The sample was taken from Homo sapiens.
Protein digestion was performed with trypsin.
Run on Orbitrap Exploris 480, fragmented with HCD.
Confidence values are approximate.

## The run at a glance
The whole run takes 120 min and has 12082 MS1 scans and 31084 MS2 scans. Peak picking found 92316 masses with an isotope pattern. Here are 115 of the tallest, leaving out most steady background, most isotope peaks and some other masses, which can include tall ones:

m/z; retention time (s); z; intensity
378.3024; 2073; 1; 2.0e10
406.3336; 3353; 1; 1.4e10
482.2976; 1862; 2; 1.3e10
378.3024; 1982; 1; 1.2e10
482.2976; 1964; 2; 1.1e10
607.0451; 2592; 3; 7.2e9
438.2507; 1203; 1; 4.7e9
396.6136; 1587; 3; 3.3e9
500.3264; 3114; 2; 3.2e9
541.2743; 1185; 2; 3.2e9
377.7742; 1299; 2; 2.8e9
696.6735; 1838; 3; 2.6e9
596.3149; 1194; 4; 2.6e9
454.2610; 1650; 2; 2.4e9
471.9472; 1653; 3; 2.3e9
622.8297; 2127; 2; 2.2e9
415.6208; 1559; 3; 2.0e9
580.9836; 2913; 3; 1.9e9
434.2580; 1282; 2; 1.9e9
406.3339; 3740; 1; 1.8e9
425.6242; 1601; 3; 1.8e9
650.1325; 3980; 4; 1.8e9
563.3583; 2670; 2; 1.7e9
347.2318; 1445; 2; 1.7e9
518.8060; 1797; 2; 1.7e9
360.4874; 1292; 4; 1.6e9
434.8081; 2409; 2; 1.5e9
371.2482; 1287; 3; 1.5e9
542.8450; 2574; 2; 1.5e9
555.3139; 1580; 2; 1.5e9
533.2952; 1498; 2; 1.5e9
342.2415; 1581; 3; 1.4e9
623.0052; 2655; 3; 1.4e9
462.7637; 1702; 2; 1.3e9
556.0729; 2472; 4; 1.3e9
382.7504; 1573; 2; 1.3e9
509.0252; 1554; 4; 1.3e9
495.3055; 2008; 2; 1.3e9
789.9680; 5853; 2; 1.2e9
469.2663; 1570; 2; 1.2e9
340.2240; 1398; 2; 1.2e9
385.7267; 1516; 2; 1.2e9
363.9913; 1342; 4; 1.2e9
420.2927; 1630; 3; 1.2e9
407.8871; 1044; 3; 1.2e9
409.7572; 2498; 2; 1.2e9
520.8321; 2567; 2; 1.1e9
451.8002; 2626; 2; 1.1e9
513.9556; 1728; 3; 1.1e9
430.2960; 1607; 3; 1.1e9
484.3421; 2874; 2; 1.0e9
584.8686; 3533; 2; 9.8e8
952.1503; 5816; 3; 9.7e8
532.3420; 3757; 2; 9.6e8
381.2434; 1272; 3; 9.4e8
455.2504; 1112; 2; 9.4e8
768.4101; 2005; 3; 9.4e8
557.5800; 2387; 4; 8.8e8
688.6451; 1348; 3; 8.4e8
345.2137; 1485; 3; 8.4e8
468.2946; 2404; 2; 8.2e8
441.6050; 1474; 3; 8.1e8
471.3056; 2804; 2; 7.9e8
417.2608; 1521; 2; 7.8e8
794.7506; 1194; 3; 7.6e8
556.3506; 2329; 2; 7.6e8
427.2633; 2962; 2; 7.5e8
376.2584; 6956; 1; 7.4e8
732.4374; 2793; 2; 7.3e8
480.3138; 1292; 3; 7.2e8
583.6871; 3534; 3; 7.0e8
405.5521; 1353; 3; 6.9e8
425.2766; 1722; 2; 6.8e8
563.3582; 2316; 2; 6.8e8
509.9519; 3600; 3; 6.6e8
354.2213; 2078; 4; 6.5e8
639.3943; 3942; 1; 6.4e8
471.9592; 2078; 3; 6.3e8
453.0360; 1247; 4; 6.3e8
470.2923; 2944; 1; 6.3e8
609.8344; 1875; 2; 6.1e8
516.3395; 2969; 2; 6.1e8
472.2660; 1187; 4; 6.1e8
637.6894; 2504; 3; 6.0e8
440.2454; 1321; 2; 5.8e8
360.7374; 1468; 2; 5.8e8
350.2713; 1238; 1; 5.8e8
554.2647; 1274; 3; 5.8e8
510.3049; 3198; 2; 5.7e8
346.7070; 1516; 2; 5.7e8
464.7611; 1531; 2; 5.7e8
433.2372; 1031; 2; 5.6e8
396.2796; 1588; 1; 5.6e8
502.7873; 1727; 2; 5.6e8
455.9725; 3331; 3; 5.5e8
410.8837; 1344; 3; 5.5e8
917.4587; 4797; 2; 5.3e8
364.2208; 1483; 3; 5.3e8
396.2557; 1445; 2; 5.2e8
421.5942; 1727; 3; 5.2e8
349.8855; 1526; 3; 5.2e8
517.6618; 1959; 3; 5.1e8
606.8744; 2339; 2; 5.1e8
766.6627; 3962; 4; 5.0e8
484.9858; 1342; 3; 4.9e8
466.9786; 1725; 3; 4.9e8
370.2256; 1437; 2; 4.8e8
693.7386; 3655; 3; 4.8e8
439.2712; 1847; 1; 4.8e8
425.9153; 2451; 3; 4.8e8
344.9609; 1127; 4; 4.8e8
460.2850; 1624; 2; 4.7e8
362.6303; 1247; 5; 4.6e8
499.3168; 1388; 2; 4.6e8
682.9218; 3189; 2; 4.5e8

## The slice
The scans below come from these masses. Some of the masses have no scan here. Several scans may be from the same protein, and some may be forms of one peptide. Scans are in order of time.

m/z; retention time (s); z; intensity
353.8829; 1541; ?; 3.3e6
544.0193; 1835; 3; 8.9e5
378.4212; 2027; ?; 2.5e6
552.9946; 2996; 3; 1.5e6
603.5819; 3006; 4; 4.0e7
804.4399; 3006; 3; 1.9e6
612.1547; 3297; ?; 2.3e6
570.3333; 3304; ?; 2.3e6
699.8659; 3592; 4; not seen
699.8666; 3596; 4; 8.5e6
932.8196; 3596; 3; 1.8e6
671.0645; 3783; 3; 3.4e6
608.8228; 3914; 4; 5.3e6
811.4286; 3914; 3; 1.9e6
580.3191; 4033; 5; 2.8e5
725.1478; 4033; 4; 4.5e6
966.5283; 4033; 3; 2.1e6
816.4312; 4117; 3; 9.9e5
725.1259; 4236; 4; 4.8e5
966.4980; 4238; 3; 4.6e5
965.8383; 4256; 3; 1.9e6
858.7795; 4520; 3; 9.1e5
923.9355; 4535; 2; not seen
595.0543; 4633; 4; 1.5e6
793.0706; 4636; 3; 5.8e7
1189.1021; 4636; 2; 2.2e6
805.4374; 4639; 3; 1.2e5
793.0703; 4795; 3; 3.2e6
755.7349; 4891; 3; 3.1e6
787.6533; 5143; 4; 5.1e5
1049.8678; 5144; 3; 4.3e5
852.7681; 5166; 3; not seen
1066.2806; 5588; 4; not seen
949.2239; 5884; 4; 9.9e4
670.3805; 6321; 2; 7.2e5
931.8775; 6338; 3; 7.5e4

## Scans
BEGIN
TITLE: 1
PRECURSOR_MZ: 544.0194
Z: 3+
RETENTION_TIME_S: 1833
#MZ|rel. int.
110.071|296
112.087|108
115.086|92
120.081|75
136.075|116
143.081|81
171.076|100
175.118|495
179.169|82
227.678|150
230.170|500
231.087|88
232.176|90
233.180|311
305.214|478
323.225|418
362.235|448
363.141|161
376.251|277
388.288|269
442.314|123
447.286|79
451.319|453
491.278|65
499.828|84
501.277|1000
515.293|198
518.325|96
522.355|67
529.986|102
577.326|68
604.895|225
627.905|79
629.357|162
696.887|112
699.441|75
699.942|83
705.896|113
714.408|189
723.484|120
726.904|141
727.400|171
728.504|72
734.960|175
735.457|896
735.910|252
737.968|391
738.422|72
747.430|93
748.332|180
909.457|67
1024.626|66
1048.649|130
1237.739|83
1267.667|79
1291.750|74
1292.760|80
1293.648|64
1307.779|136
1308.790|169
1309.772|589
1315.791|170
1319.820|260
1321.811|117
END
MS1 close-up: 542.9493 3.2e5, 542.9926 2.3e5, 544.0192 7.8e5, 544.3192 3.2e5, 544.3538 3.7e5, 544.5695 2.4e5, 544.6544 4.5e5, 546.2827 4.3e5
Call: [+304.2071]-AAATQK[+304.2071]K[+304.2071] 0.90
Protein: Fibrinogen beta chain (FGB, P02675)
Fragment ions: {"305.214": "whole tag", "451.319": "y1", "376.251": "b1", "442.314": "y2^2", "518.325": "b3", "747.430": "b5", "447.286": "b2", "627.905": "y6^2"}

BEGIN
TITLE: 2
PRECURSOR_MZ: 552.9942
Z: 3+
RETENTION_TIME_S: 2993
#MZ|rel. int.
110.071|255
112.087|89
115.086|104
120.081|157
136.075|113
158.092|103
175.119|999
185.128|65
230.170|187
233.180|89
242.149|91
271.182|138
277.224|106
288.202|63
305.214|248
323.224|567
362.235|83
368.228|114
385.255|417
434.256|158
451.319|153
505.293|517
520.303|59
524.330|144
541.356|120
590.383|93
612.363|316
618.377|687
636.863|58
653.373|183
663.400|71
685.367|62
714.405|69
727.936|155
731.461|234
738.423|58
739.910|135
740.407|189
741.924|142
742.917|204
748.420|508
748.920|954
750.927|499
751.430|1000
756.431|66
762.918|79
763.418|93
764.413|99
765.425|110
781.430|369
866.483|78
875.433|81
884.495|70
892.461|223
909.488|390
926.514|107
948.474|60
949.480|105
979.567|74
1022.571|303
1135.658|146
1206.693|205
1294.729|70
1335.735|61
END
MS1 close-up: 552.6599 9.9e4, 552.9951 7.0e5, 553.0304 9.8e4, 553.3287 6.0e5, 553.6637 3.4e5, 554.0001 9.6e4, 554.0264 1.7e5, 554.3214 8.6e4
Call: [+304.2071]-EALLQQERPIR 0.99
Protein: Fibrinogen beta chain (FGB, P02675)
Fragment ions: {"175.119": "y1", "618.377": "b3", "505.293": "b2", "385.255": "y3", "909.488": "y7-NH3", "781.430": "y6-NH3", "612.363": "y10^2", "1022.571": "y8-NH3", "305.214": "whole tag", "731.461": "b4", "1206.693": "y10-NH3", "653.373": "y5-NH3", "434.256": "b1", "1135.658": "y9-NH3", "524.330": "y4-NH3", "271.182": "y4^2", "541.356": "y4", "368.228": "y3-NH3", "926.514": "y7", "158.092": "y1-NH3", "590.383": "a3", "242.149": "internal LQ", "112.087": "R-NH3 immonium", "185.128": "internal AL", "288.202": "y2", "520.303": "y8^2", "636.863": "b8^2"}

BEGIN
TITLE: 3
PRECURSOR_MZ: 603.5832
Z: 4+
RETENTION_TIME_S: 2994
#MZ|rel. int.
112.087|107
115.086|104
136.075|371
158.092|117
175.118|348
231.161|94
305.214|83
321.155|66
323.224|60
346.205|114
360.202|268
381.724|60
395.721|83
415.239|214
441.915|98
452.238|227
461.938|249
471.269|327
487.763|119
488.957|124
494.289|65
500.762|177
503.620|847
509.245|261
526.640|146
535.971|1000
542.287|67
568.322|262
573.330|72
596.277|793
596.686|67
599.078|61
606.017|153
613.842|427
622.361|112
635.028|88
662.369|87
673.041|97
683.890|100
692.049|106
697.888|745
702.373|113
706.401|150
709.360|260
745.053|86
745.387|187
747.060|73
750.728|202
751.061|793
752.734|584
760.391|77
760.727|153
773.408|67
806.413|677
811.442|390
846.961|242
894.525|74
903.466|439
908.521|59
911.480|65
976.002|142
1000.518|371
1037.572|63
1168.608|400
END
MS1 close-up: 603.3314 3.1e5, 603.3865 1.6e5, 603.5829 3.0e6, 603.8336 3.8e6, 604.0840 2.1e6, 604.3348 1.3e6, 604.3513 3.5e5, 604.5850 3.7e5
Call: [+304.2071]-REEAPSLRPAPPPISGGGYR 0.99
Protein: Fibrinogen beta chain (FGB, P02675)
Fragment ions: {"535.971": "b12^3", "503.620": "b11^3", "596.277": "y6", "697.888": "b10-NH3^2", "806.413": "y8", "903.466": "y9", "613.842": "b8-NH3^2", "1168.608": "y12", "811.442": "y16^2", "1000.518": "y10", "136.075": "Y immonium", "175.118": "y1", "471.269": "b10^3", "360.202": "b3^2", "568.322": "b13^3", "509.245": "y5", "709.360": "y7", "846.961": "y17^2", "452.238": "y9^2", "415.239": "b8^3", "500.762": "y10^2", "606.017": "b14^3", "706.401": "b10^2", "976.002": "y19^2", "487.763": "b6^2", "158.092": "y1-NH3", "702.373": "b3-NH3", "622.361": "b8^2", "112.087": "R-NH3 immonium", "692.049": "b18^3", "673.041": "b17^3", "231.161": "b1^2", "635.028": "b15^3", "662.369": "b9-NH3^2", "305.214": "whole tag", "395.721": "b4^2", "573.330": "b2-NH3", "773.408": "b4-NH3", "321.155": "y2-NH3", "911.480": "y18^2", "1037.572": "b18^2", "599.078": "parent-H2O^4", "908.521": "b14^2"}

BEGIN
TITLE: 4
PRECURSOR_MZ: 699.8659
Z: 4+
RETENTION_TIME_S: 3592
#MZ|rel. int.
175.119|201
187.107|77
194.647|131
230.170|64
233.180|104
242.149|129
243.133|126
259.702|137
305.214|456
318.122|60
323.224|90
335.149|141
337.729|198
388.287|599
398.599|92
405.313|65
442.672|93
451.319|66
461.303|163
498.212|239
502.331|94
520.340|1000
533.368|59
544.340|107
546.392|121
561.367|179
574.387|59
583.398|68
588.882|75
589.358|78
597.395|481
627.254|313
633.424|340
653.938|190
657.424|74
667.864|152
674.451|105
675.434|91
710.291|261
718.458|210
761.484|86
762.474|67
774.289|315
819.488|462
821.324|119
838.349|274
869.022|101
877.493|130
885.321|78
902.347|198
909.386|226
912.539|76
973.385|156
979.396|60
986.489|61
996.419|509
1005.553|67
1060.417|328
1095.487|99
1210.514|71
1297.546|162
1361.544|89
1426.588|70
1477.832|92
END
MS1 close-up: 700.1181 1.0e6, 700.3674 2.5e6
Call: SK[+304.2071]IQK[+304.2071]LESDVSAQM[+15.9949]EYC[+57.0215]R 0.99
Protein: Fibrinogen beta chain (FGB, P02675)
Fragment ions: {"520.340": "b2", "996.419": "y8-CH4SO", "597.395": "b5^2", "819.488": "b9^2", "305.214": "whole tag", "633.424": "b3", "1060.417": "y8", "774.289": "y5", "627.254": "y4", "838.349": "y6-CH4SO", "710.291": "y5-CH4SO", "498.212": "y3", "909.386": "y7-CH4SO", "718.458": "b7^2", "175.119": "y1", "902.347": "y6", "653.938": "b6^2", "561.367": "internal QK[+304.2071]", "1297.546": "y11-CH4SO", "973.385": "y7", "335.149": "y2", "242.149": "internal IQ", "243.133": "internal LE", "546.392": "internal K[+304.2071]I", "674.451": "internal K[+304.2071]IQ", "869.022": "b10^2", "1095.487": "y9-CH4SO", "502.331": "b2-H2O", "442.672": "y6-H2O^2", "398.599": "b5^3", "675.434": "internal K[+304.2071]LE", "1361.544": "y11", "761.484": "b4", "885.321": "y6-NH3", "187.107": "internal VS", "912.539": "b11^2", "588.882": "b5-NH3^2", "657.424": "internal K[+304.2071]LE-H2O", "1210.514": "y10-CH4SO", "1426.588": "y12-CH4SO", "318.122": "y2-NH3", "533.368": "internal QK[+304.2071]-CO"}

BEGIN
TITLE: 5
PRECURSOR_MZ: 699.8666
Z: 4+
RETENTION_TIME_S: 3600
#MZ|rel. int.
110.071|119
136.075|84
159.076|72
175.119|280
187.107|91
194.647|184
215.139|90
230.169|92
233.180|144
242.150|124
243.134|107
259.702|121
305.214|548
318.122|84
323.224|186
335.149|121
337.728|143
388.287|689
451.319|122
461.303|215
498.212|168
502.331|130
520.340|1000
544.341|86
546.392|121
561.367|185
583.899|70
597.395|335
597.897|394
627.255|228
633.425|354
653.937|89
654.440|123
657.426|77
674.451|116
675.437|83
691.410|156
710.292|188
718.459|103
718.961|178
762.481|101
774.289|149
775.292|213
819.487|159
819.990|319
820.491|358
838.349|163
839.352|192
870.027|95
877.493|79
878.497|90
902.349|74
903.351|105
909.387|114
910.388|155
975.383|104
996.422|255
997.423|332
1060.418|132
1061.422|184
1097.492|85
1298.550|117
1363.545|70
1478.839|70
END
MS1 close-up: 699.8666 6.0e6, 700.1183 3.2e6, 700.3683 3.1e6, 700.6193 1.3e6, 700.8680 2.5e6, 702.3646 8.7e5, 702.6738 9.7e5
The same precursor as scan 4 and at about the same time. Recurring here: that scan's b9^2, y1, y2, y3, y4, y5, y6 and y8.
Call: SK[+304.2071]IQK[+304.2071]LESDVSAQM[+15.9949]EYC[+57.0215]R 0.99
Protein: Fibrinogen beta chain (FGB, P02675)
Fragment ions: {"520.340": "b2", "305.214": "whole tag", "597.897": "b5^2 isotope", "633.425": "b3", "597.395": "b5^2", "175.119": "y1", "996.422": "y8-CH4SO", "627.255": "y4", "710.292": "y5-CH4SO", "718.961": "b7^2 isotope", "498.212": "y3", "838.349": "y6-CH4SO", "819.487": "b9^2", "774.289": "y5", "1060.418": "y8", "502.331": "b2-H2O", "654.440": "b6^2 isotope", "335.149": "y2", "674.451": "internal K[+304.2071]IQ", "909.387": "y7-CH4SO", "718.459": "b7^2", "653.937": "b6^2", "318.122": "y2-NH3", "136.075": "Y immonium", "675.437": "internal K[+304.2071]LE", "657.426": "internal K[+304.2071]LE-H2O", "902.349": "y6"}

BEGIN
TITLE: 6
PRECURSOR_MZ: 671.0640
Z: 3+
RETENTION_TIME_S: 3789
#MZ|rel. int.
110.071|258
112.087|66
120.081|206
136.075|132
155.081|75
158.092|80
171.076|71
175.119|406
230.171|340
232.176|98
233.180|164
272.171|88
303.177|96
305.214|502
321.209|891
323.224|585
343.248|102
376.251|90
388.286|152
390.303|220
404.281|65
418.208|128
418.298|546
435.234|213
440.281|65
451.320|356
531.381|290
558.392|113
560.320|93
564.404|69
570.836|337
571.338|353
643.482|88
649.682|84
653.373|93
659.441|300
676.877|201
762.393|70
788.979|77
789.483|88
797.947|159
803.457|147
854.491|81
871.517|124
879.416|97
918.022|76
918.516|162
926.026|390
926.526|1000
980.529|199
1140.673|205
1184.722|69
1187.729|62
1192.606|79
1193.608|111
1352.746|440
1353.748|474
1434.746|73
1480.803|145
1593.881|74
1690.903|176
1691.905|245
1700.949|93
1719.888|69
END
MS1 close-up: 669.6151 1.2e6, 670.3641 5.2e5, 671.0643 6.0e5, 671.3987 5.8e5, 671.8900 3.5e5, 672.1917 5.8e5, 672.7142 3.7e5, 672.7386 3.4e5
Call: [+304.2071]-LIQPDSSVK[+304.2071]PYR 0.99
Protein: Fibrinogen beta chain (FGB, P02675)
Fragment ions: {"418.298": "b1", "305.214": "whole tag", "1353.748": "y9 isotope", "1352.746": "y9", "175.119": "y1", "571.338": "y7^2 isotope", "570.836": "y7^2", "659.441": "b3", "531.381": "b2", "390.303": "a1", "435.234": "y3", "1140.673": "y7", "676.877": "y9^2", "918.516": "internal PDSSVK[+304.2071]", "1480.803": "y10", "136.075": "Y immonium", "418.208": "y3-NH3", "871.517": "b5", "789.483": "b9^2 isotope", "854.491": "b5-NH3", "158.092": "y1-NH3", "788.979": "b9^2", "1593.881": "y11", "112.087": "R-NH3 immonium"}

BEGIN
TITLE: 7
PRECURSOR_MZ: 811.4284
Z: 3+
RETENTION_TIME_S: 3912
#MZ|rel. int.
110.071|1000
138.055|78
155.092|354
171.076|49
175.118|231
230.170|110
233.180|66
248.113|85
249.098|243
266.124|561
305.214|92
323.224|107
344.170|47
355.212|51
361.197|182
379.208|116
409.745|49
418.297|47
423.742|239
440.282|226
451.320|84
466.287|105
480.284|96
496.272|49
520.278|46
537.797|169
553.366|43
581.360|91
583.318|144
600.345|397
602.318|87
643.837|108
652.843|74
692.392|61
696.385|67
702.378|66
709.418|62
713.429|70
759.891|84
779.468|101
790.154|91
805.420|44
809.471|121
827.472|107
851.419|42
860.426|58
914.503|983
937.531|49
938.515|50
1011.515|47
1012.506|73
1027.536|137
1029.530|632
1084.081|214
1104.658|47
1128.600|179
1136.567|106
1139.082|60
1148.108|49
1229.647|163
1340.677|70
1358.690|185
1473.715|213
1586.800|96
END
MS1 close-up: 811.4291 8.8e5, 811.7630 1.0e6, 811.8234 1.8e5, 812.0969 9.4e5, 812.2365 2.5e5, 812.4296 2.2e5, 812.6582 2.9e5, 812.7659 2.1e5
Call: [+304.2071]-HQLYIDETVN[+0.9840]SNIPTNLR 0.99
Protein: Fibrinogen beta chain (FGB, P02675)
Fragment ions: {"110.071": "H immonium", "914.503": "y8", "1029.530": "y9", "600.345": "y5", "423.742": "b4^2", "175.118": "y1", "1473.715": "y13", "1358.690": "y12", "1128.600": "y10", "537.797": "b6^2", "1229.647": "y11", "583.318": "y5-NH3", "643.837": "b8-H2O^2", "827.472": "y7", "1586.800": "y14", "480.284": "b5^2", "305.214": "whole tag", "602.318": "b7^2", "759.891": "b10^2", "652.843": "b8^2", "1012.506": "y9-NH3", "713.429": "y6", "1340.677": "y12-H2O", "702.378": "b9^2", "860.426": "b12^2", "1011.515": "y9-H2O", "805.420": "parent-H2O^3", "851.419": "b12-H2O^2"}

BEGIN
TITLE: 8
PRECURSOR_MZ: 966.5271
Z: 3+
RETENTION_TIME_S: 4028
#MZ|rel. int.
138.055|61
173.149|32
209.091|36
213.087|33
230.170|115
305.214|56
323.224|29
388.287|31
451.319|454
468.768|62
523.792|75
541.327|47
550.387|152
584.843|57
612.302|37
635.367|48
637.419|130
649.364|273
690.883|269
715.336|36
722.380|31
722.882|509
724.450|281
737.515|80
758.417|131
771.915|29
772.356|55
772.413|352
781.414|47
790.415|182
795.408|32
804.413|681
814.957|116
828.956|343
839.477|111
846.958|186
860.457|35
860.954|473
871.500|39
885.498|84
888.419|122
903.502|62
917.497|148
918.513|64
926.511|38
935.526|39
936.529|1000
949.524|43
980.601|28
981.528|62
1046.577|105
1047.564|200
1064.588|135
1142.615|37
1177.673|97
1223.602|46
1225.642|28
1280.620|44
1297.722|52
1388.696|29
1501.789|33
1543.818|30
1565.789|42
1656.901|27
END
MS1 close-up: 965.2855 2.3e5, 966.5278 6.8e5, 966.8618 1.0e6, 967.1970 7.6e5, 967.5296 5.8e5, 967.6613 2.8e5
Call: [+304.2071]-K[+304.2071]GGETSEM[+15.9949]YLIQPDSSVK[+304.2071] 0.99
Protein: Fibrinogen beta chain (FGB, P02675)
Fragment ions: {"936.529": "y6", "804.413": "b9^2", "722.882": "b8^2", "860.954": "b10^2", "451.319": "y1", "724.450": "y4", "649.364": "b7^2", "1047.564": "y7-NH3", "550.387": "y2", "917.497": "b11^2", "1064.588": "y7", "637.419": "y3", "839.477": "y5", "1046.577": "y7-H2O", "1177.673": "y8", "737.515": "b1", "523.792": "y7-H2O^2", "918.513": "y6-H2O", "981.528": "b12^2", "468.768": "y6^2", "584.843": "b6^2", "305.214": "whole tag", "1297.722": "b7", "541.327": "b5^2", "213.087": "internal PD", "795.408": "b9-H2O^2", "1543.818": "b9-CH4SO", "980.601": "b4", "1656.901": "b10-CH4SO"}

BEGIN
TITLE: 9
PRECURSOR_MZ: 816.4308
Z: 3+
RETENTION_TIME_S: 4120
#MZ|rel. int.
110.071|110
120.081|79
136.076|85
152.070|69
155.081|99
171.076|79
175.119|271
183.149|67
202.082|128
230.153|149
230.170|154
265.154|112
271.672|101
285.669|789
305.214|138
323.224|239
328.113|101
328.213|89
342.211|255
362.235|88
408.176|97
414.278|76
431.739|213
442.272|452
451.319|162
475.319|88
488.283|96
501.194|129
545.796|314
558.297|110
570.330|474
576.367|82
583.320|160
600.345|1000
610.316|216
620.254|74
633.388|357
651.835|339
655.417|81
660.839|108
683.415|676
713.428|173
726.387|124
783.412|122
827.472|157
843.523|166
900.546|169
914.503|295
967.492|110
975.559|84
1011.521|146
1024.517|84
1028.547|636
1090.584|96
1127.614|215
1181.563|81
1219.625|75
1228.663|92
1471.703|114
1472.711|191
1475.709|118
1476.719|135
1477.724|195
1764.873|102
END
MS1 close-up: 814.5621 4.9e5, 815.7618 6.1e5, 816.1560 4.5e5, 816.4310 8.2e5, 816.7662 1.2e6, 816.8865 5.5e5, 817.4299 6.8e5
Call: unidentified

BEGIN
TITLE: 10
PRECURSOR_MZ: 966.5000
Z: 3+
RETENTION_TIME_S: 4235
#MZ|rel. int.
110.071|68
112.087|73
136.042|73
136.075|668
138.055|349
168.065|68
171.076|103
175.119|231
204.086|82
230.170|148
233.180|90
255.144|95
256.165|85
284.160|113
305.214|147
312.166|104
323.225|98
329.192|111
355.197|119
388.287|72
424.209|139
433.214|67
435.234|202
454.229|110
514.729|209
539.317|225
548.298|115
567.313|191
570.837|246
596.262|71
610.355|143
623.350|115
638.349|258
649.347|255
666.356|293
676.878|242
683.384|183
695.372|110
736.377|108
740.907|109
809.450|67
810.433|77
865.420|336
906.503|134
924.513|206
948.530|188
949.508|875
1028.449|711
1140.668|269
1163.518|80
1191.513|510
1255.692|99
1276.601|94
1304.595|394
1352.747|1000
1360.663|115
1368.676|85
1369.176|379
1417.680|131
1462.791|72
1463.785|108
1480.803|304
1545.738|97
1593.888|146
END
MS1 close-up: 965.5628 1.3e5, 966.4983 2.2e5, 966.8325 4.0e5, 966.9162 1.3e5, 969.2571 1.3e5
Compared with scan 6, this peptide measures about 886.31 Da heavier. Shared peaks include that scan's y1, y3, y7, y7^2, y9, y9^2, y10 and y11. Shifted by that mass: scan 6's b1 to 1304.595 (b9 here), b2 to 1417.680 (b10 here), b3 to 1545.738 (b11 here).
Call: [+304.2071]-GGETSEM[+31.9898]YLIQPDSSVK[+304.2071]PYR 0.90
Protein: Fibrinogen beta chain (FGB, P02675)
Fragment ions: {"1352.747": "y9", "1028.449": "b7", "136.075": "Y immonium", "1191.513": "b8", "1304.595": "b9", "865.420": "b6", "1480.803": "y10", "1140.668": "y7", "649.347": "b4", "570.837": "y7^2", "676.878": "y9^2", "175.119": "y1", "435.234": "y3", "305.214": "whole tag", "1593.888": "y11", "1417.680": "b10", "548.298": "b3", "454.229": "internal IQPD", "740.907": "y10^2", "736.377": "b5", "1463.785": "y10-NH3", "1255.692": "y8", "1545.738": "b11", "1276.601": "a9", "1163.518": "a8", "112.087": "R-NH3 immonium", "1462.791": "y10-H2O"}

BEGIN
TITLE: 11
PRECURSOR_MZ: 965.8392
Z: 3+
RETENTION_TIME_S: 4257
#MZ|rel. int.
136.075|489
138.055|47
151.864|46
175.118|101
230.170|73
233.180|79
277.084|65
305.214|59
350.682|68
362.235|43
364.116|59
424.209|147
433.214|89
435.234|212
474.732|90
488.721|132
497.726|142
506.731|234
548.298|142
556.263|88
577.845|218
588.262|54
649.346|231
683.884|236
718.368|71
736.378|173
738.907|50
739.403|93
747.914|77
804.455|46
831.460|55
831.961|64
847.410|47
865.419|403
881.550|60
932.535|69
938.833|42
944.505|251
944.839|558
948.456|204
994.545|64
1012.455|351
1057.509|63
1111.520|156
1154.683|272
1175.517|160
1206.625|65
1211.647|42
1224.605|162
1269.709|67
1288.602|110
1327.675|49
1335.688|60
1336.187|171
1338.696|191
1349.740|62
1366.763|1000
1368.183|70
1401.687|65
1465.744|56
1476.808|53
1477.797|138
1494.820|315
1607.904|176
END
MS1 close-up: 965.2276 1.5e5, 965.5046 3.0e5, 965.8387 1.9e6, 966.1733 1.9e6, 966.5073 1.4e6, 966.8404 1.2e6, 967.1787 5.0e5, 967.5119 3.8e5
Call: none found

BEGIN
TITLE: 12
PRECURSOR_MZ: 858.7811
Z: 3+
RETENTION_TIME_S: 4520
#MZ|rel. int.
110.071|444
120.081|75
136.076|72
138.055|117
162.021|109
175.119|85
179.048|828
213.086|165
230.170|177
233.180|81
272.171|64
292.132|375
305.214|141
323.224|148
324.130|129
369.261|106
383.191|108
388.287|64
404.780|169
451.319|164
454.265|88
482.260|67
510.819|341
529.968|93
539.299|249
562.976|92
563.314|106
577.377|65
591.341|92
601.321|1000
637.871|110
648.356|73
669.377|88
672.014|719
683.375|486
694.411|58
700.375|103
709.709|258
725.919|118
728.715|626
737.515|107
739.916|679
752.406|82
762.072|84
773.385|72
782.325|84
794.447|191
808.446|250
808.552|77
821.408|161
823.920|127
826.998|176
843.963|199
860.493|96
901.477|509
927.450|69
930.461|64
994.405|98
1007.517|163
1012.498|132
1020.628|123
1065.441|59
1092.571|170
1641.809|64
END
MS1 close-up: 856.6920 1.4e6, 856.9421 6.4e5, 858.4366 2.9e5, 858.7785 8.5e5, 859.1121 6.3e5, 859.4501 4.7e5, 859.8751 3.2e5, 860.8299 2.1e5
Call: [+304.2071]-K[+304.2071]APDAGGC[+57.0215]LHADPDLGVLC[+57.0215] 0.99
Protein: Fibrinogen beta chain (FGB, P02675)
Fragment ions: {"179.048": "y1", "739.916": "b9^2", "901.477": "b12^2", "683.375": "b8^2", "110.071": "H immonium", "292.132": "y2", "510.819": "b4^2", "808.446": "b10^2", "843.963": "b11^2", "1092.571": "b16^2", "404.780": "b2^2", "213.086": "internal PD", "1007.517": "b14^2", "305.214": "whole tag", "324.130": "internal HAD", "1020.628": "b4", "383.191": "internal PDLG", "737.515": "b1", "369.261": "b1^2", "808.552": "b2", "773.385": "y7", "482.260": "internal PDLGV"}

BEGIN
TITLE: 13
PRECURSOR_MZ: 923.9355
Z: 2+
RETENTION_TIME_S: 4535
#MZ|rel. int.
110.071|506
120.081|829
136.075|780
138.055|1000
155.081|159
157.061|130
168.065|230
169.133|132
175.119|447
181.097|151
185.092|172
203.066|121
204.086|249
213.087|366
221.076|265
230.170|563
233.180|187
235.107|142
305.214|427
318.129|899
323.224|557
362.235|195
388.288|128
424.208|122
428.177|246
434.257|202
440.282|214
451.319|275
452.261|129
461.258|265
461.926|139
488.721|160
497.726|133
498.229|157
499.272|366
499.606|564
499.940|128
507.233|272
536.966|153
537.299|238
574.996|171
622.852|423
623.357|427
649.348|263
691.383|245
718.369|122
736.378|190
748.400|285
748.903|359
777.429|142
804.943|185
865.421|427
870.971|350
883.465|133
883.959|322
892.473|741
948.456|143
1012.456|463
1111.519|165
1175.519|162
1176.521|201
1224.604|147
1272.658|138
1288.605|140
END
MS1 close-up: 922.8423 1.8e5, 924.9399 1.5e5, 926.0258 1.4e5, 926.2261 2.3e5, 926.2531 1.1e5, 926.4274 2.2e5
Relative to scan 10, the neutral mass is about 1050.62 Da lighter. Recurring here: that scan's b4, b5 and b6.
Call: [+304.2071]-GGETSEM[+15.9949]YLIQPDS 0.99
Protein: Fibrinogen beta chain (FGB, P02675)
Fragment ions: {"318.129": "y3", "136.075": "Y immonium", "1012.456": "b7", "305.214": "whole tag", "865.421": "b6", "221.076": "y2", "649.348": "b4", "428.177": "y4-H2O", "1176.521": "b8 isotope", "362.235": "b1", "736.378": "b5", "1111.519": "b8-CH4SO", "1175.519": "b8", "1224.604": "b9-CH4SO", "948.456": "b7-CH4SO", "1288.605": "b9", "718.369": "b5-H2O", "203.066": "y2-H2O"}

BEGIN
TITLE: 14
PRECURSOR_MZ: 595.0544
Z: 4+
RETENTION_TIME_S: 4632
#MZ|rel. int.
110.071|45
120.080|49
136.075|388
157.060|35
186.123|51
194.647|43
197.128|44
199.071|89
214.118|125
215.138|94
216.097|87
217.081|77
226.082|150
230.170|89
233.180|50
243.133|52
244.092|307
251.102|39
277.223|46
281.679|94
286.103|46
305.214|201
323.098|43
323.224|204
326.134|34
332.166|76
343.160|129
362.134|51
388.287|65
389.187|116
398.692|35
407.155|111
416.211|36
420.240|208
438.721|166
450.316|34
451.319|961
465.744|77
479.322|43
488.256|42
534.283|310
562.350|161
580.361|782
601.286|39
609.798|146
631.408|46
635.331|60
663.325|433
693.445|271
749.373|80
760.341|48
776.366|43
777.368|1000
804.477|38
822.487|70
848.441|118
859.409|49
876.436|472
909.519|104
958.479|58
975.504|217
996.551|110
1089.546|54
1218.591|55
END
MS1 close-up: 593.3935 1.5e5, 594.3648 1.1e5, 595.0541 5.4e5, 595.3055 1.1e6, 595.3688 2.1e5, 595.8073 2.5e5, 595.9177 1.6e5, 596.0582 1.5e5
Call: [+304.2071]-DNENVVNEYSSELEK[+304.2071] 0.99
Protein: Fibrinogen beta chain (FGB, P02675)
Fragment ions: {"777.368": "b4", "451.319": "y1", "580.361": "y2", "876.436": "b5", "663.325": "b3", "136.075": "Y immonium", "534.283": "b2", "244.092": "internal NE", "693.445": "y3", "975.504": "b6", "420.240": "b1", "305.214": "whole tag", "562.350": "y2-H2O", "226.082": "internal NE-H2O", "343.160": "internal ENV", "214.118": "internal NV", "848.441": "a5", "407.155": "internal NEY", "996.551": "y6", "909.519": "y5", "281.679": "y2-H2O^2", "215.138": "internal EL-CO", "199.071": "internal SE-H2O", "216.097": "internal NE-CO", "749.373": "a4", "217.081": "internal SE", "822.487": "y4", "635.331": "a3", "958.479": "b6-NH3", "1218.591": "b8", "1089.546": "b7", "243.133": "internal EL", "186.123": "internal NV-CO", "859.409": "b5-NH3", "760.341": "b4-NH3", "251.102": "internal YS", "804.477": "y4-H2O"}

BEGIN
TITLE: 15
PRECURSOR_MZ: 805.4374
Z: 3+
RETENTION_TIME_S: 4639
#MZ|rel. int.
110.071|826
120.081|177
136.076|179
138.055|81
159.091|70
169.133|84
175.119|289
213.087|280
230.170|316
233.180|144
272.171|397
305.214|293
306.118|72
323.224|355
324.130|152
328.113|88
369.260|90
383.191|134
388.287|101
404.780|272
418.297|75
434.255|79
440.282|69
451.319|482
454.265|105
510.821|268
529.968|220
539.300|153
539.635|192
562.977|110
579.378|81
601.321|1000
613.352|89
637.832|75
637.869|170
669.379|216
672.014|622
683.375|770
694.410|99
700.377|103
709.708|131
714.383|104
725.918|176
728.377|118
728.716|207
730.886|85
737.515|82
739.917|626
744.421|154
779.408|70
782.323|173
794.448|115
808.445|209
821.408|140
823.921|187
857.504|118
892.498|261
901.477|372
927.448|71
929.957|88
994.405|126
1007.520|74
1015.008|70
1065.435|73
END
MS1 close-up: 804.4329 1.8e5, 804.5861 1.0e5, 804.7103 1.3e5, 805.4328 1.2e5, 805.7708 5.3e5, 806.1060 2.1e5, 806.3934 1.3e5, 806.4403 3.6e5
Against scan 12, the neutral mass is about 160.03 Da lighter. Recurring here: that scan's b1^2, b2^2, b4^2, b8^2, b9^2, b10^2, b12^2 and b14^2. Moved by the same mass: scan 12's y7 to 613.352 (y6 here).
Call: [+304.2071]-K[+304.2071]APDAGGC[+57.0215]LHADPDLGVL 0.99
Protein: Fibrinogen beta chain (FGB, P02675)
Fragment ions: {"110.071": "H immonium", "683.375": "b8^2", "739.917": "b9^2", "901.477": "b12^2", "305.214": "whole tag", "404.780": "b2^2", "510.821": "b4^2", "808.445": "b10^2", "324.130": "internal HAD", "383.191": "internal PDLG", "728.377": "y7", "369.260": "b1^2", "613.352": "y6", "328.113": "internal DPD", "737.515": "b1", "1007.520": "b14^2"}

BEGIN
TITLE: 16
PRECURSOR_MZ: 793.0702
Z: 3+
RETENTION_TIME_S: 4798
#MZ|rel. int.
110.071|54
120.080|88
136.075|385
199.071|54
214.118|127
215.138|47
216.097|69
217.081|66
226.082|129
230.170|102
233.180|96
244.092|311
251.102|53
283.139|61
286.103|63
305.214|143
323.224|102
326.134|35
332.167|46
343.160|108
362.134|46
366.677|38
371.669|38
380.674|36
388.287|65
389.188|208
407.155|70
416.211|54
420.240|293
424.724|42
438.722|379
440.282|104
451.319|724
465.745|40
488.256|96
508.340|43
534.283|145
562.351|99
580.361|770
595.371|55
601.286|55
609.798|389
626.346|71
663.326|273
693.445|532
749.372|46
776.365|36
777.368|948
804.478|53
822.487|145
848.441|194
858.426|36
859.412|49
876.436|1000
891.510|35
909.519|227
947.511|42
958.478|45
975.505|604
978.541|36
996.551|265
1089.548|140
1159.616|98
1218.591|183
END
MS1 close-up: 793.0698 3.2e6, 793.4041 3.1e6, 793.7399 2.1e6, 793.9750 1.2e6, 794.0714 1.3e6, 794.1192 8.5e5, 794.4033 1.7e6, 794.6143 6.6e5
The same neutral mass as scan 14, at another charge, but 3 min later. Recurring here: scan 14's b7, b8, y1, y2, y3, y4, y5 and y6.
Call: [+304.2071]-DNENVVNEYSSELEK[+304.2071] 0.99
Protein: Fibrinogen beta chain (FGB, P02675)
Fragment ions: {"876.436": "b5", "777.368": "b4", "580.361": "y2", "451.319": "y1", "975.505": "b6", "693.445": "y3", "136.075": "Y immonium", "244.092": "internal NE", "420.240": "b1", "663.326": "b3", "996.551": "y6", "909.519": "y5", "848.441": "a5", "1218.591": "b8", "534.283": "b2", "822.487": "y4", "305.214": "whole tag", "1089.548": "b7", "226.082": "internal NE-H2O", "214.118": "internal NV", "343.160": "internal ENV", "562.351": "y2-H2O", "1159.616": "y7", "407.155": "internal NEY", "216.097": "internal NE-CO", "217.081": "internal SE", "199.071": "internal SE-H2O", "251.102": "internal YS", "804.478": "y4-H2O", "859.412": "b5-NH3", "749.372": "a4", "958.478": "b6-NH3", "947.511": "a6", "978.541": "y6-H2O", "858.426": "b5-H2O", "891.510": "y5-H2O"}

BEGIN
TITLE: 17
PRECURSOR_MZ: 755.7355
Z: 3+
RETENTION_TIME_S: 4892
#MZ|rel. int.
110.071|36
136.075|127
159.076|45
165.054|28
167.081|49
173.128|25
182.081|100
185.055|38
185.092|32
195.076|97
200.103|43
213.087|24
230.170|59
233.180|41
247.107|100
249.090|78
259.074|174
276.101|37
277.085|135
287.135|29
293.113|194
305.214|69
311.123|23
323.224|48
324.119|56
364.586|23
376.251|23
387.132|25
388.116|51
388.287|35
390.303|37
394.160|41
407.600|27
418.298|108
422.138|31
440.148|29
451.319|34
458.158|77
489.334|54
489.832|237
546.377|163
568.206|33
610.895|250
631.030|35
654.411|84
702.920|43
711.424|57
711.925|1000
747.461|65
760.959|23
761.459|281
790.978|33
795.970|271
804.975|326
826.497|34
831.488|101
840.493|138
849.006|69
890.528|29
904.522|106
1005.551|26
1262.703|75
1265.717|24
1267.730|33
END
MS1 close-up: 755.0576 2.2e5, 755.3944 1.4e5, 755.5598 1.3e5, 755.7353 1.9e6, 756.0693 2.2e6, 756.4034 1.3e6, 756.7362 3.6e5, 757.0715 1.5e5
Call: [+304.2071]-IQK[+304.2071]LESDVSAQM[+15.9949]EY 0.99
Protein: Fibrinogen beta chain (FGB, P02675)
Fragment ions: {"711.925": "b7^2", "804.975": "b9^2", "761.459": "b8^2", "795.970": "b9-H2O^2", "610.895": "b5^2", "489.832": "b3^2", "293.113": "y2-H2O", "259.074": "internal M[+15.9949]E-H2O", "546.377": "b4^2", "840.493": "b10^2", "277.085": "internal M[+15.9949]E", "136.075": "Y immonium", "418.298": "b1", "904.522": "b11^2", "831.488": "b10-H2O^2", "182.081": "y1", "654.411": "b6^2", "249.090": "internal M[+15.9949]E-CO", "458.158": "y3", "305.214": "whole tag", "159.076": "internal SA", "702.920": "b7-H2O^2", "200.103": "internal AQ", "394.160": "y3-CH4SO", "390.303": "a1", "276.101": "internal QM[+15.9949]", "568.206": "y4-H2O", "440.148": "y3-H2O", "287.135": "internal SAQ", "311.123": "y2"}

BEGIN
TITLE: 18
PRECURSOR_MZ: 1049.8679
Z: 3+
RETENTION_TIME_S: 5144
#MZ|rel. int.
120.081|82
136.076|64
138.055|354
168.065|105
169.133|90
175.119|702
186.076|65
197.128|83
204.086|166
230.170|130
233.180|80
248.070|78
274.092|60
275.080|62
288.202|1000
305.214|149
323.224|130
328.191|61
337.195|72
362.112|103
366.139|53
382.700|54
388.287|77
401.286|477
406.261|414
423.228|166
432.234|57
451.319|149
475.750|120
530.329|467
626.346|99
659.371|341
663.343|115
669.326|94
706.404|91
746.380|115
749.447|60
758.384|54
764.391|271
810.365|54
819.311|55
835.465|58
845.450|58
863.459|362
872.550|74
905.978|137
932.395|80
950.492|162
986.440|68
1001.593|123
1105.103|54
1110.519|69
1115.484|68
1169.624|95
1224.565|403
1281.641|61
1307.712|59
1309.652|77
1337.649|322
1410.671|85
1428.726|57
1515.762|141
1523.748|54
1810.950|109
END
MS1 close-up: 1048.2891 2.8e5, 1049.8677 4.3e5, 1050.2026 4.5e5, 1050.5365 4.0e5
Call: [+304.2071]-TPC[+57.0215]TVSC[+57.0215]NIPVVSGK[+304.2071]EC[+47.9847]EEIIR 0.90
Protein: Fibrinogen beta chain (FGB, P02675)
Fragment ions: {"288.202": "y2", "175.119": "y1", "401.286": "y3", "530.329": "y4", "406.261": "b1", "1224.565": "b8", "863.459": "b5", "659.371": "y5", "1337.649": "b9", "764.391": "b4", "950.492": "b6", "305.214": "whole tag", "1515.762": "y10", "905.978": "y13^2", "663.343": "b3", "746.380": "b4-H2O", "1810.950": "y13", "362.112": "internal SC[+57.0215]N", "1169.624": "b16^2", "706.404": "internal SGK[+304.2071]E", "169.133": "internal PV-CO", "197.128": "internal PV", "248.070": "internal SC[+57.0215]", "1309.652": "a9", "872.550": "internal PVVSGK[+304.2071]", "1110.519": "b7", "275.080": "internal C[+57.0215]N", "835.465": "a5", "845.450": "b5-H2O", "1428.726": "y9", "758.384": "y10^2", "810.365": "y6", "1105.103": "b15^2"}

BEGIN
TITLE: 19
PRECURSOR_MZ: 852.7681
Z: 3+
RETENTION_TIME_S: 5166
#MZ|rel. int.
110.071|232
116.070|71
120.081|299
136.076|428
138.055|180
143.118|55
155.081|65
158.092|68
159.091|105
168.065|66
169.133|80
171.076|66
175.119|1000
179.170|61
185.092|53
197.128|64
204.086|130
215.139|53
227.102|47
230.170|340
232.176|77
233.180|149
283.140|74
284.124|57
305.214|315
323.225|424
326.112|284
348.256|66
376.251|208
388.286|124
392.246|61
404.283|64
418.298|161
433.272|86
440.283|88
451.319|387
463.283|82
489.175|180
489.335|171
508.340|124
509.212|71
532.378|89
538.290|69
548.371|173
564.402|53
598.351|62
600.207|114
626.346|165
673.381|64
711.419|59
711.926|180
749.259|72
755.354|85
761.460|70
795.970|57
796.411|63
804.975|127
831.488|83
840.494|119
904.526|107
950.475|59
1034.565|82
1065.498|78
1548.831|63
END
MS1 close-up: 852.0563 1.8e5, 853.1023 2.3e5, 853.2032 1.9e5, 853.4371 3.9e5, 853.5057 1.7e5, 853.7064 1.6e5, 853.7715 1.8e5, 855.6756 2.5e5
Against scan 17, the neutral mass is about 291.10 Da heavier. Shared peaks include that scan's b1, b7^2, b8^2, b9^2, b10^2 and b11^2. Shifted by that mass: scan 17's y3 to 749.259 (y5 here).
Call: [+304.2071]-IQK[+304.2071]LESDVSAQMEYC[+47.9847]R 0.90
Protein: Fibrinogen beta chain (FGB, P02675)
Fragment ions: {"175.119": "y1", "136.076": "Y immonium", "305.214": "whole tag", "326.112": "y2", "711.926": "b7^2", "489.175": "y3", "418.298": "b1", "804.975": "b9^2", "840.494": "b10^2", "600.207": "y4-H2O", "904.526": "b11^2", "831.488": "b10-H2O^2", "1034.565": "b13^2", "749.259": "y5", "761.460": "b8^2", "158.092": "y1-NH3", "795.970": "b9-H2O^2"}

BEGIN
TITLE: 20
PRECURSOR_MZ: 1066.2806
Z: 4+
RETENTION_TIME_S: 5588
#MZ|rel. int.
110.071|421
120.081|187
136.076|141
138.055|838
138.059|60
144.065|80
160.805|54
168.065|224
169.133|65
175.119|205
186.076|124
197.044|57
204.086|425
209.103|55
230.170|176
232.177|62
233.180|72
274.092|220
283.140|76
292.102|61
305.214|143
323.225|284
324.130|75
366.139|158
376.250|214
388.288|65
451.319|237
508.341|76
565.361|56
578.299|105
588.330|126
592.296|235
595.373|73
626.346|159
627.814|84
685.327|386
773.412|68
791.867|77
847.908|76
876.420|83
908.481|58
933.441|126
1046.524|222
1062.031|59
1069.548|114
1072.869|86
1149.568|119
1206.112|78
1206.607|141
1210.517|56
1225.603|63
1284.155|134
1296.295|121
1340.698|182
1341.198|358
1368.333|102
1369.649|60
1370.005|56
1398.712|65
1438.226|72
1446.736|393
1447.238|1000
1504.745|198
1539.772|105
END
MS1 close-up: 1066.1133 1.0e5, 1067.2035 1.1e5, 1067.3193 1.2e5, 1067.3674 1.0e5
Call: [+304.2071]-APDAGGC[+57.0215]LHADPDLGVLC[+57.0215]PTGC[+57.0215]QLQ[+0.9840]EALLQQERPIR isolated at M+1 0.45; or [+304.2071]-APDAGGC[+57.0215]LHADPDLGVLC[+57.0215]PTGC[+57.0215]Q[+0.9840]LQEALLQQERPIR isolated at M+1 0.40
Protein: Fibrinogen beta chain (FGB, P02675)
Fragment ions for the leading candidate: {"1447.238": "y25^2 isotope", "110.071": "H immonium", "1446.736": "y25^2", "685.327": "b11^2", "1341.198": "y23^2 isotope", "592.296": "b9^2", "1046.524": "b8", "376.250": "b1", "175.119": "y1", "1340.698": "y23^2", "305.214": "whole tag", "1206.607": "y20^2 isotope", "1284.155": "y22^2", "933.441": "b7", "588.330": "b3", "1149.568": "y19^2", "1069.548": "y18^2", "1539.772": "y27^2", "627.814": "b10^2", "876.420": "b15^2", "1206.112": "y20^2", "847.908": "b14^2", "324.130": "internal HAD", "1438.226": "y25-NH3^2", "773.412": "b6", "1369.649": "b11"}

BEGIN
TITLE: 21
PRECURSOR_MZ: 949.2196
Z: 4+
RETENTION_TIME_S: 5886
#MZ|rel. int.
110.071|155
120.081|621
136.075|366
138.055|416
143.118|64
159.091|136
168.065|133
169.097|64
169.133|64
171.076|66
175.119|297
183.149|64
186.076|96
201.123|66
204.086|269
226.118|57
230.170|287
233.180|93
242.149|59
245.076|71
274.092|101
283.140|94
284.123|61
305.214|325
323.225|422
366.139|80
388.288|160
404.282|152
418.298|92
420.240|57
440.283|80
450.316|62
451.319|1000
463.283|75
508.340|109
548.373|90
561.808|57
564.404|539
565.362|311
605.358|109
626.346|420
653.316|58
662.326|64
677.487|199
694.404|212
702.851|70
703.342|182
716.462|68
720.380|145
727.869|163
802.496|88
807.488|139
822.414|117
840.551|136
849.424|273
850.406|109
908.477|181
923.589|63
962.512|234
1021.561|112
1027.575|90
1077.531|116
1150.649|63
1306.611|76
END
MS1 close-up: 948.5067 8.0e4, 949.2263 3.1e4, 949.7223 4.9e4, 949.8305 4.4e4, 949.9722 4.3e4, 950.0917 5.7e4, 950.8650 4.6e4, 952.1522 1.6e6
Call: [+304.2071]-NSVDELN[+0.9840]NN[+0.9840]VEAVSQTSSSSFQYM[+15.9949]YLLK[+304.2071] 0.30; or [+304.2071]-NSVDELN[+0.9840]N[+0.9840]NVEAVSQTSSSSFQYM[+15.9949]YLLK[+304.2071] 0.30; or [+304.2071]-NSVDELN[+0.9840]NNVEAVSQ[+0.9840]TSSSSFQYM[+15.9949]YLLK[+304.2071] 0.10; or [+304.2071]-NSVDELN[+0.9840]NNVEAVSQTSSSSFQ[+0.9840]YM[+15.9949]YLLK[+304.2071] 0.05
Protein: Fibrinogen beta chain (FGB, P02675), if the peptide is right
Fragment ions for the leading candidate: {"451.319": "y1", "120.081": "F immonium", "564.404": "y2", "136.075": "Y immonium", "305.214": "whole tag", "849.424": "b5", "962.512": "b6", "677.487": "y3", "720.380": "b4", "840.551": "y4", "1077.531": "b7", "605.358": "b3", "1306.611": "b9", "923.589": "y5-CH4SO", "1150.649": "y6"}

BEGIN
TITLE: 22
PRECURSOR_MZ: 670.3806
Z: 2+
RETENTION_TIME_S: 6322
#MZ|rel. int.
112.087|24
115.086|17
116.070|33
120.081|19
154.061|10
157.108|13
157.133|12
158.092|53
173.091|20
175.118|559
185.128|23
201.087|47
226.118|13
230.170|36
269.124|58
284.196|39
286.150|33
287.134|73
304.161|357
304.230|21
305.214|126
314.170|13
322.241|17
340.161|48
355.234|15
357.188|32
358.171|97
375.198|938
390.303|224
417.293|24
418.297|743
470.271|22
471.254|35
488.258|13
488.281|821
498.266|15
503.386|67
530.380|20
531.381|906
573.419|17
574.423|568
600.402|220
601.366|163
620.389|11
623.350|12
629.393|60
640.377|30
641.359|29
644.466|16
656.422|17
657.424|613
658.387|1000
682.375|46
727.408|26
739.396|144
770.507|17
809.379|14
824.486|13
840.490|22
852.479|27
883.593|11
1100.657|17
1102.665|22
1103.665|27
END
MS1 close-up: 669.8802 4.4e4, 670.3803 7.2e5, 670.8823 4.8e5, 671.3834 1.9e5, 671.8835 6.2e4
Call: [+304.2071]-LLC[+47.9847]GLLAER 0.90
Protein: Macrophage migration inhibitory factor (MIF, P14174)
Fragment ions: {"658.387": "y6", "375.198": "y3", "531.381": "b2", "488.281": "y4", "418.297": "b1", "175.118": "y1", "304.161": "y2", "390.303": "a1", "601.366": "y5", "739.396": "b4", "305.214": "whole tag", "358.171": "y3-NH3", "287.134": "y2-NH3", "503.386": "a2", "158.092": "y1-NH3", "201.087": "internal AE", "682.375": "b3", "284.196": "internal GLL", "471.254": "y4-NH3", "286.150": "y2-H2O", "357.188": "y3-H2O", "640.377": "y6-H2O", "641.359": "y6-NH3", "852.479": "b5", "112.087": "R-NH3 immonium", "185.128": "internal LA", "470.271": "y4-H2O", "173.091": "internal AE-CO", "355.234": "internal GLLA", "809.379": "y7", "824.486": "a5", "314.170": "internal LAE", "157.108": "y1-H2O", "157.133": "internal LA-CO"}

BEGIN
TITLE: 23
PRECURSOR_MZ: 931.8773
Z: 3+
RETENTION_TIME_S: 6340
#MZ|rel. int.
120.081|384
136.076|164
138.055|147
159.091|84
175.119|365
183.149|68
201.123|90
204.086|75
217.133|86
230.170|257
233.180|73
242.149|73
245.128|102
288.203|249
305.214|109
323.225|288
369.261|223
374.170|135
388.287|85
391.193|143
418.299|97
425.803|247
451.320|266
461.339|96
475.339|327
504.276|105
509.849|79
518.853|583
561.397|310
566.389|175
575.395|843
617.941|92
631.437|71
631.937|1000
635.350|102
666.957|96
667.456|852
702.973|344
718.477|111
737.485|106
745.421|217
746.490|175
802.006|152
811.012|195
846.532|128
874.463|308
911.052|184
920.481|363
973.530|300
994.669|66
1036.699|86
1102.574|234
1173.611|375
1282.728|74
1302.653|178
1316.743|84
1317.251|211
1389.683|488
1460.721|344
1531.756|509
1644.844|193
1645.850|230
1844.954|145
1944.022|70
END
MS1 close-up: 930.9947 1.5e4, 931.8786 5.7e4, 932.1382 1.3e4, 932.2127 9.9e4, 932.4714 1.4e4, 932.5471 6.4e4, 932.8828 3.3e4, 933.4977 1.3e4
Call: [+304.2071]-K[+304.2071]IVSLLAASEAEVEQLLSER 0.99
Protein: Legumain (LGMN, Q99538)
Fragment ions: {"631.937": "b6^2", "667.456": "b7^2", "575.395": "b5^2", "518.853": "b4^2", "1531.756": "y14", "1389.683": "y12", "1173.611": "y10", "175.119": "y1", "1460.721": "y13", "702.973": "b8^2", "475.339": "b3^2", "874.463": "y7", "973.530": "y8", "425.803": "b2^2", "1102.574": "y9", "1645.850": "y15 isotope", "369.261": "b1^2", "745.421": "y6", "811.012": "b10^2", "1644.844": "y15", "911.052": "b12^2", "1302.653": "y11", "566.389": "b5-H2O^2", "746.490": "b9^2", "802.006": "b10-H2O^2", "1844.954": "y17", "391.193": "y3", "374.170": "y3-NH3", "846.532": "b11^2", "305.214": "whole tag", "737.485": "b9-H2O^2", "504.276": "y4", "201.123": "internal SL", "1036.699": "b4", "509.849": "b4-H2O^2", "242.149": "internal QL", "1944.022": "y18"}

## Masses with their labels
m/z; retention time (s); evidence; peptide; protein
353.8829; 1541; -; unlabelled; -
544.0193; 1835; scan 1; [+304.2071]-AAATQK[+304.2071]K[+304.2071]; FGB
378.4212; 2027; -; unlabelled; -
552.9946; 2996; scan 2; [+304.2071]-EALLQQERPIR; FGB
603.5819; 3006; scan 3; [+304.2071]-REEAPSLRPAPPPISGGGYR; FGB
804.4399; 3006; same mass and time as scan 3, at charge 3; [+304.2071]-REEAPSLRPAPPPISGGGYR; FGB
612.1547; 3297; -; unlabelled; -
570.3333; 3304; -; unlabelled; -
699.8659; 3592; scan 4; SK[+304.2071]IQK[+304.2071]LESDVSAQM[+15.9949]EYC[+57.0215]R; FGB
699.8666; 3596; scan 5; SK[+304.2071]IQK[+304.2071]LESDVSAQM[+15.9949]EYC[+57.0215]R; FGB
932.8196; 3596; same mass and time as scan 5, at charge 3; SK[+304.2071]IQK[+304.2071]LESDVSAQM[+15.9949]EYC[+57.0215]R; FGB
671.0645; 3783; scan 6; [+304.2071]-LIQPDSSVK[+304.2071]PYR; FGB
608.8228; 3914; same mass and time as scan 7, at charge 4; [+304.2071]-HQLYIDETVN[+0.9840]SNIPTNLR; FGB
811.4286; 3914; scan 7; [+304.2071]-HQLYIDETVN[+0.9840]SNIPTNLR; FGB
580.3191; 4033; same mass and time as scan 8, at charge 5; [+304.2071]-K[+304.2071]GGETSEM[+15.9949]YLIQPDSSVK[+304.2071]; FGB
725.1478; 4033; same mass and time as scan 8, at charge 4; [+304.2071]-K[+304.2071]GGETSEM[+15.9949]YLIQPDSSVK[+304.2071]; FGB
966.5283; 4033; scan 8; [+304.2071]-K[+304.2071]GGETSEM[+15.9949]YLIQPDSSVK[+304.2071]; FGB
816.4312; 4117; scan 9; unlabelled; -
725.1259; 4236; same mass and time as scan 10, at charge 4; [+304.2071]-GGETSEM[+31.9898]YLIQPDSSVK[+304.2071]PYR; FGB
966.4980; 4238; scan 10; [+304.2071]-GGETSEM[+31.9898]YLIQPDSSVK[+304.2071]PYR; FGB
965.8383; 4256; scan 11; unlabelled; -
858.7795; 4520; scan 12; [+304.2071]-K[+304.2071]APDAGGC[+57.0215]LHADPDLGVLC[+57.0215]; FGB
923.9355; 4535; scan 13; [+304.2071]-GGETSEM[+15.9949]YLIQPDS; FGB
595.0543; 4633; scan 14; [+304.2071]-DNENVVNEYSSELEK[+304.2071]; FGB
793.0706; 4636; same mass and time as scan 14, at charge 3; [+304.2071]-DNENVVNEYSSELEK[+304.2071]; FGB
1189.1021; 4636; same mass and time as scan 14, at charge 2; [+304.2071]-DNENVVNEYSSELEK[+304.2071]; FGB
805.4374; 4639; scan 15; [+304.2071]-K[+304.2071]APDAGGC[+57.0215]LHADPDLGVL; FGB
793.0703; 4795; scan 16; [+304.2071]-DNENVVNEYSSELEK[+304.2071]; FGB
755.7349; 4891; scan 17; [+304.2071]-IQK[+304.2071]LESDVSAQM[+15.9949]EY; FGB
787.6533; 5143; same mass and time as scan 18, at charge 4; [+304.2071]-TPC[+57.0215]TVSC[+57.0215]NIPVVSGK[+304.2071]EC[+47.9847]EEIIR; FGB
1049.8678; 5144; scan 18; [+304.2071]-TPC[+57.0215]TVSC[+57.0215]NIPVVSGK[+304.2071]EC[+47.9847]EEIIR; FGB
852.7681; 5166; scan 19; [+304.2071]-IQK[+304.2071]LESDVSAQMEYC[+47.9847]R; FGB
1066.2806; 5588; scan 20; [+304.2071]-APDAGGC[+57.0215]LHADPDLGVLC[+57.0215]PTGC[+57.0215]QLQ[+0.9840]EALLQQERPIR isolated at M+1 (uncertain); FGB
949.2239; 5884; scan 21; [+304.2071]-NSVDELN[+0.9840]NN[+0.9840]VEAVSQTSSSSFQYM[+15.9949]YLLK[+304.2071] (only a guess); FGB, if the peptide is right
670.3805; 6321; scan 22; [+304.2071]-LLC[+47.9847]GLLAER; MIF
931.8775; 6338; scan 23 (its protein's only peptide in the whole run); [+304.2071]-K[+304.2071]IVSLLAASEAEVEQLLSER; LGMN (rests on one peptide)

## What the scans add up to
- Scans 1, 2, 3, 4, 5, 6, 7, 8, 10, 12, 13, 14, 15, 16, 17, 18, 19 and 20: 16 peptides of Fibrinogen beta chain (FGB, P02675). These scans cover residues 53-72, 78-84, 88-124, 164-196 and 207-267 of its 491 residues. Scan 21 may belong here too.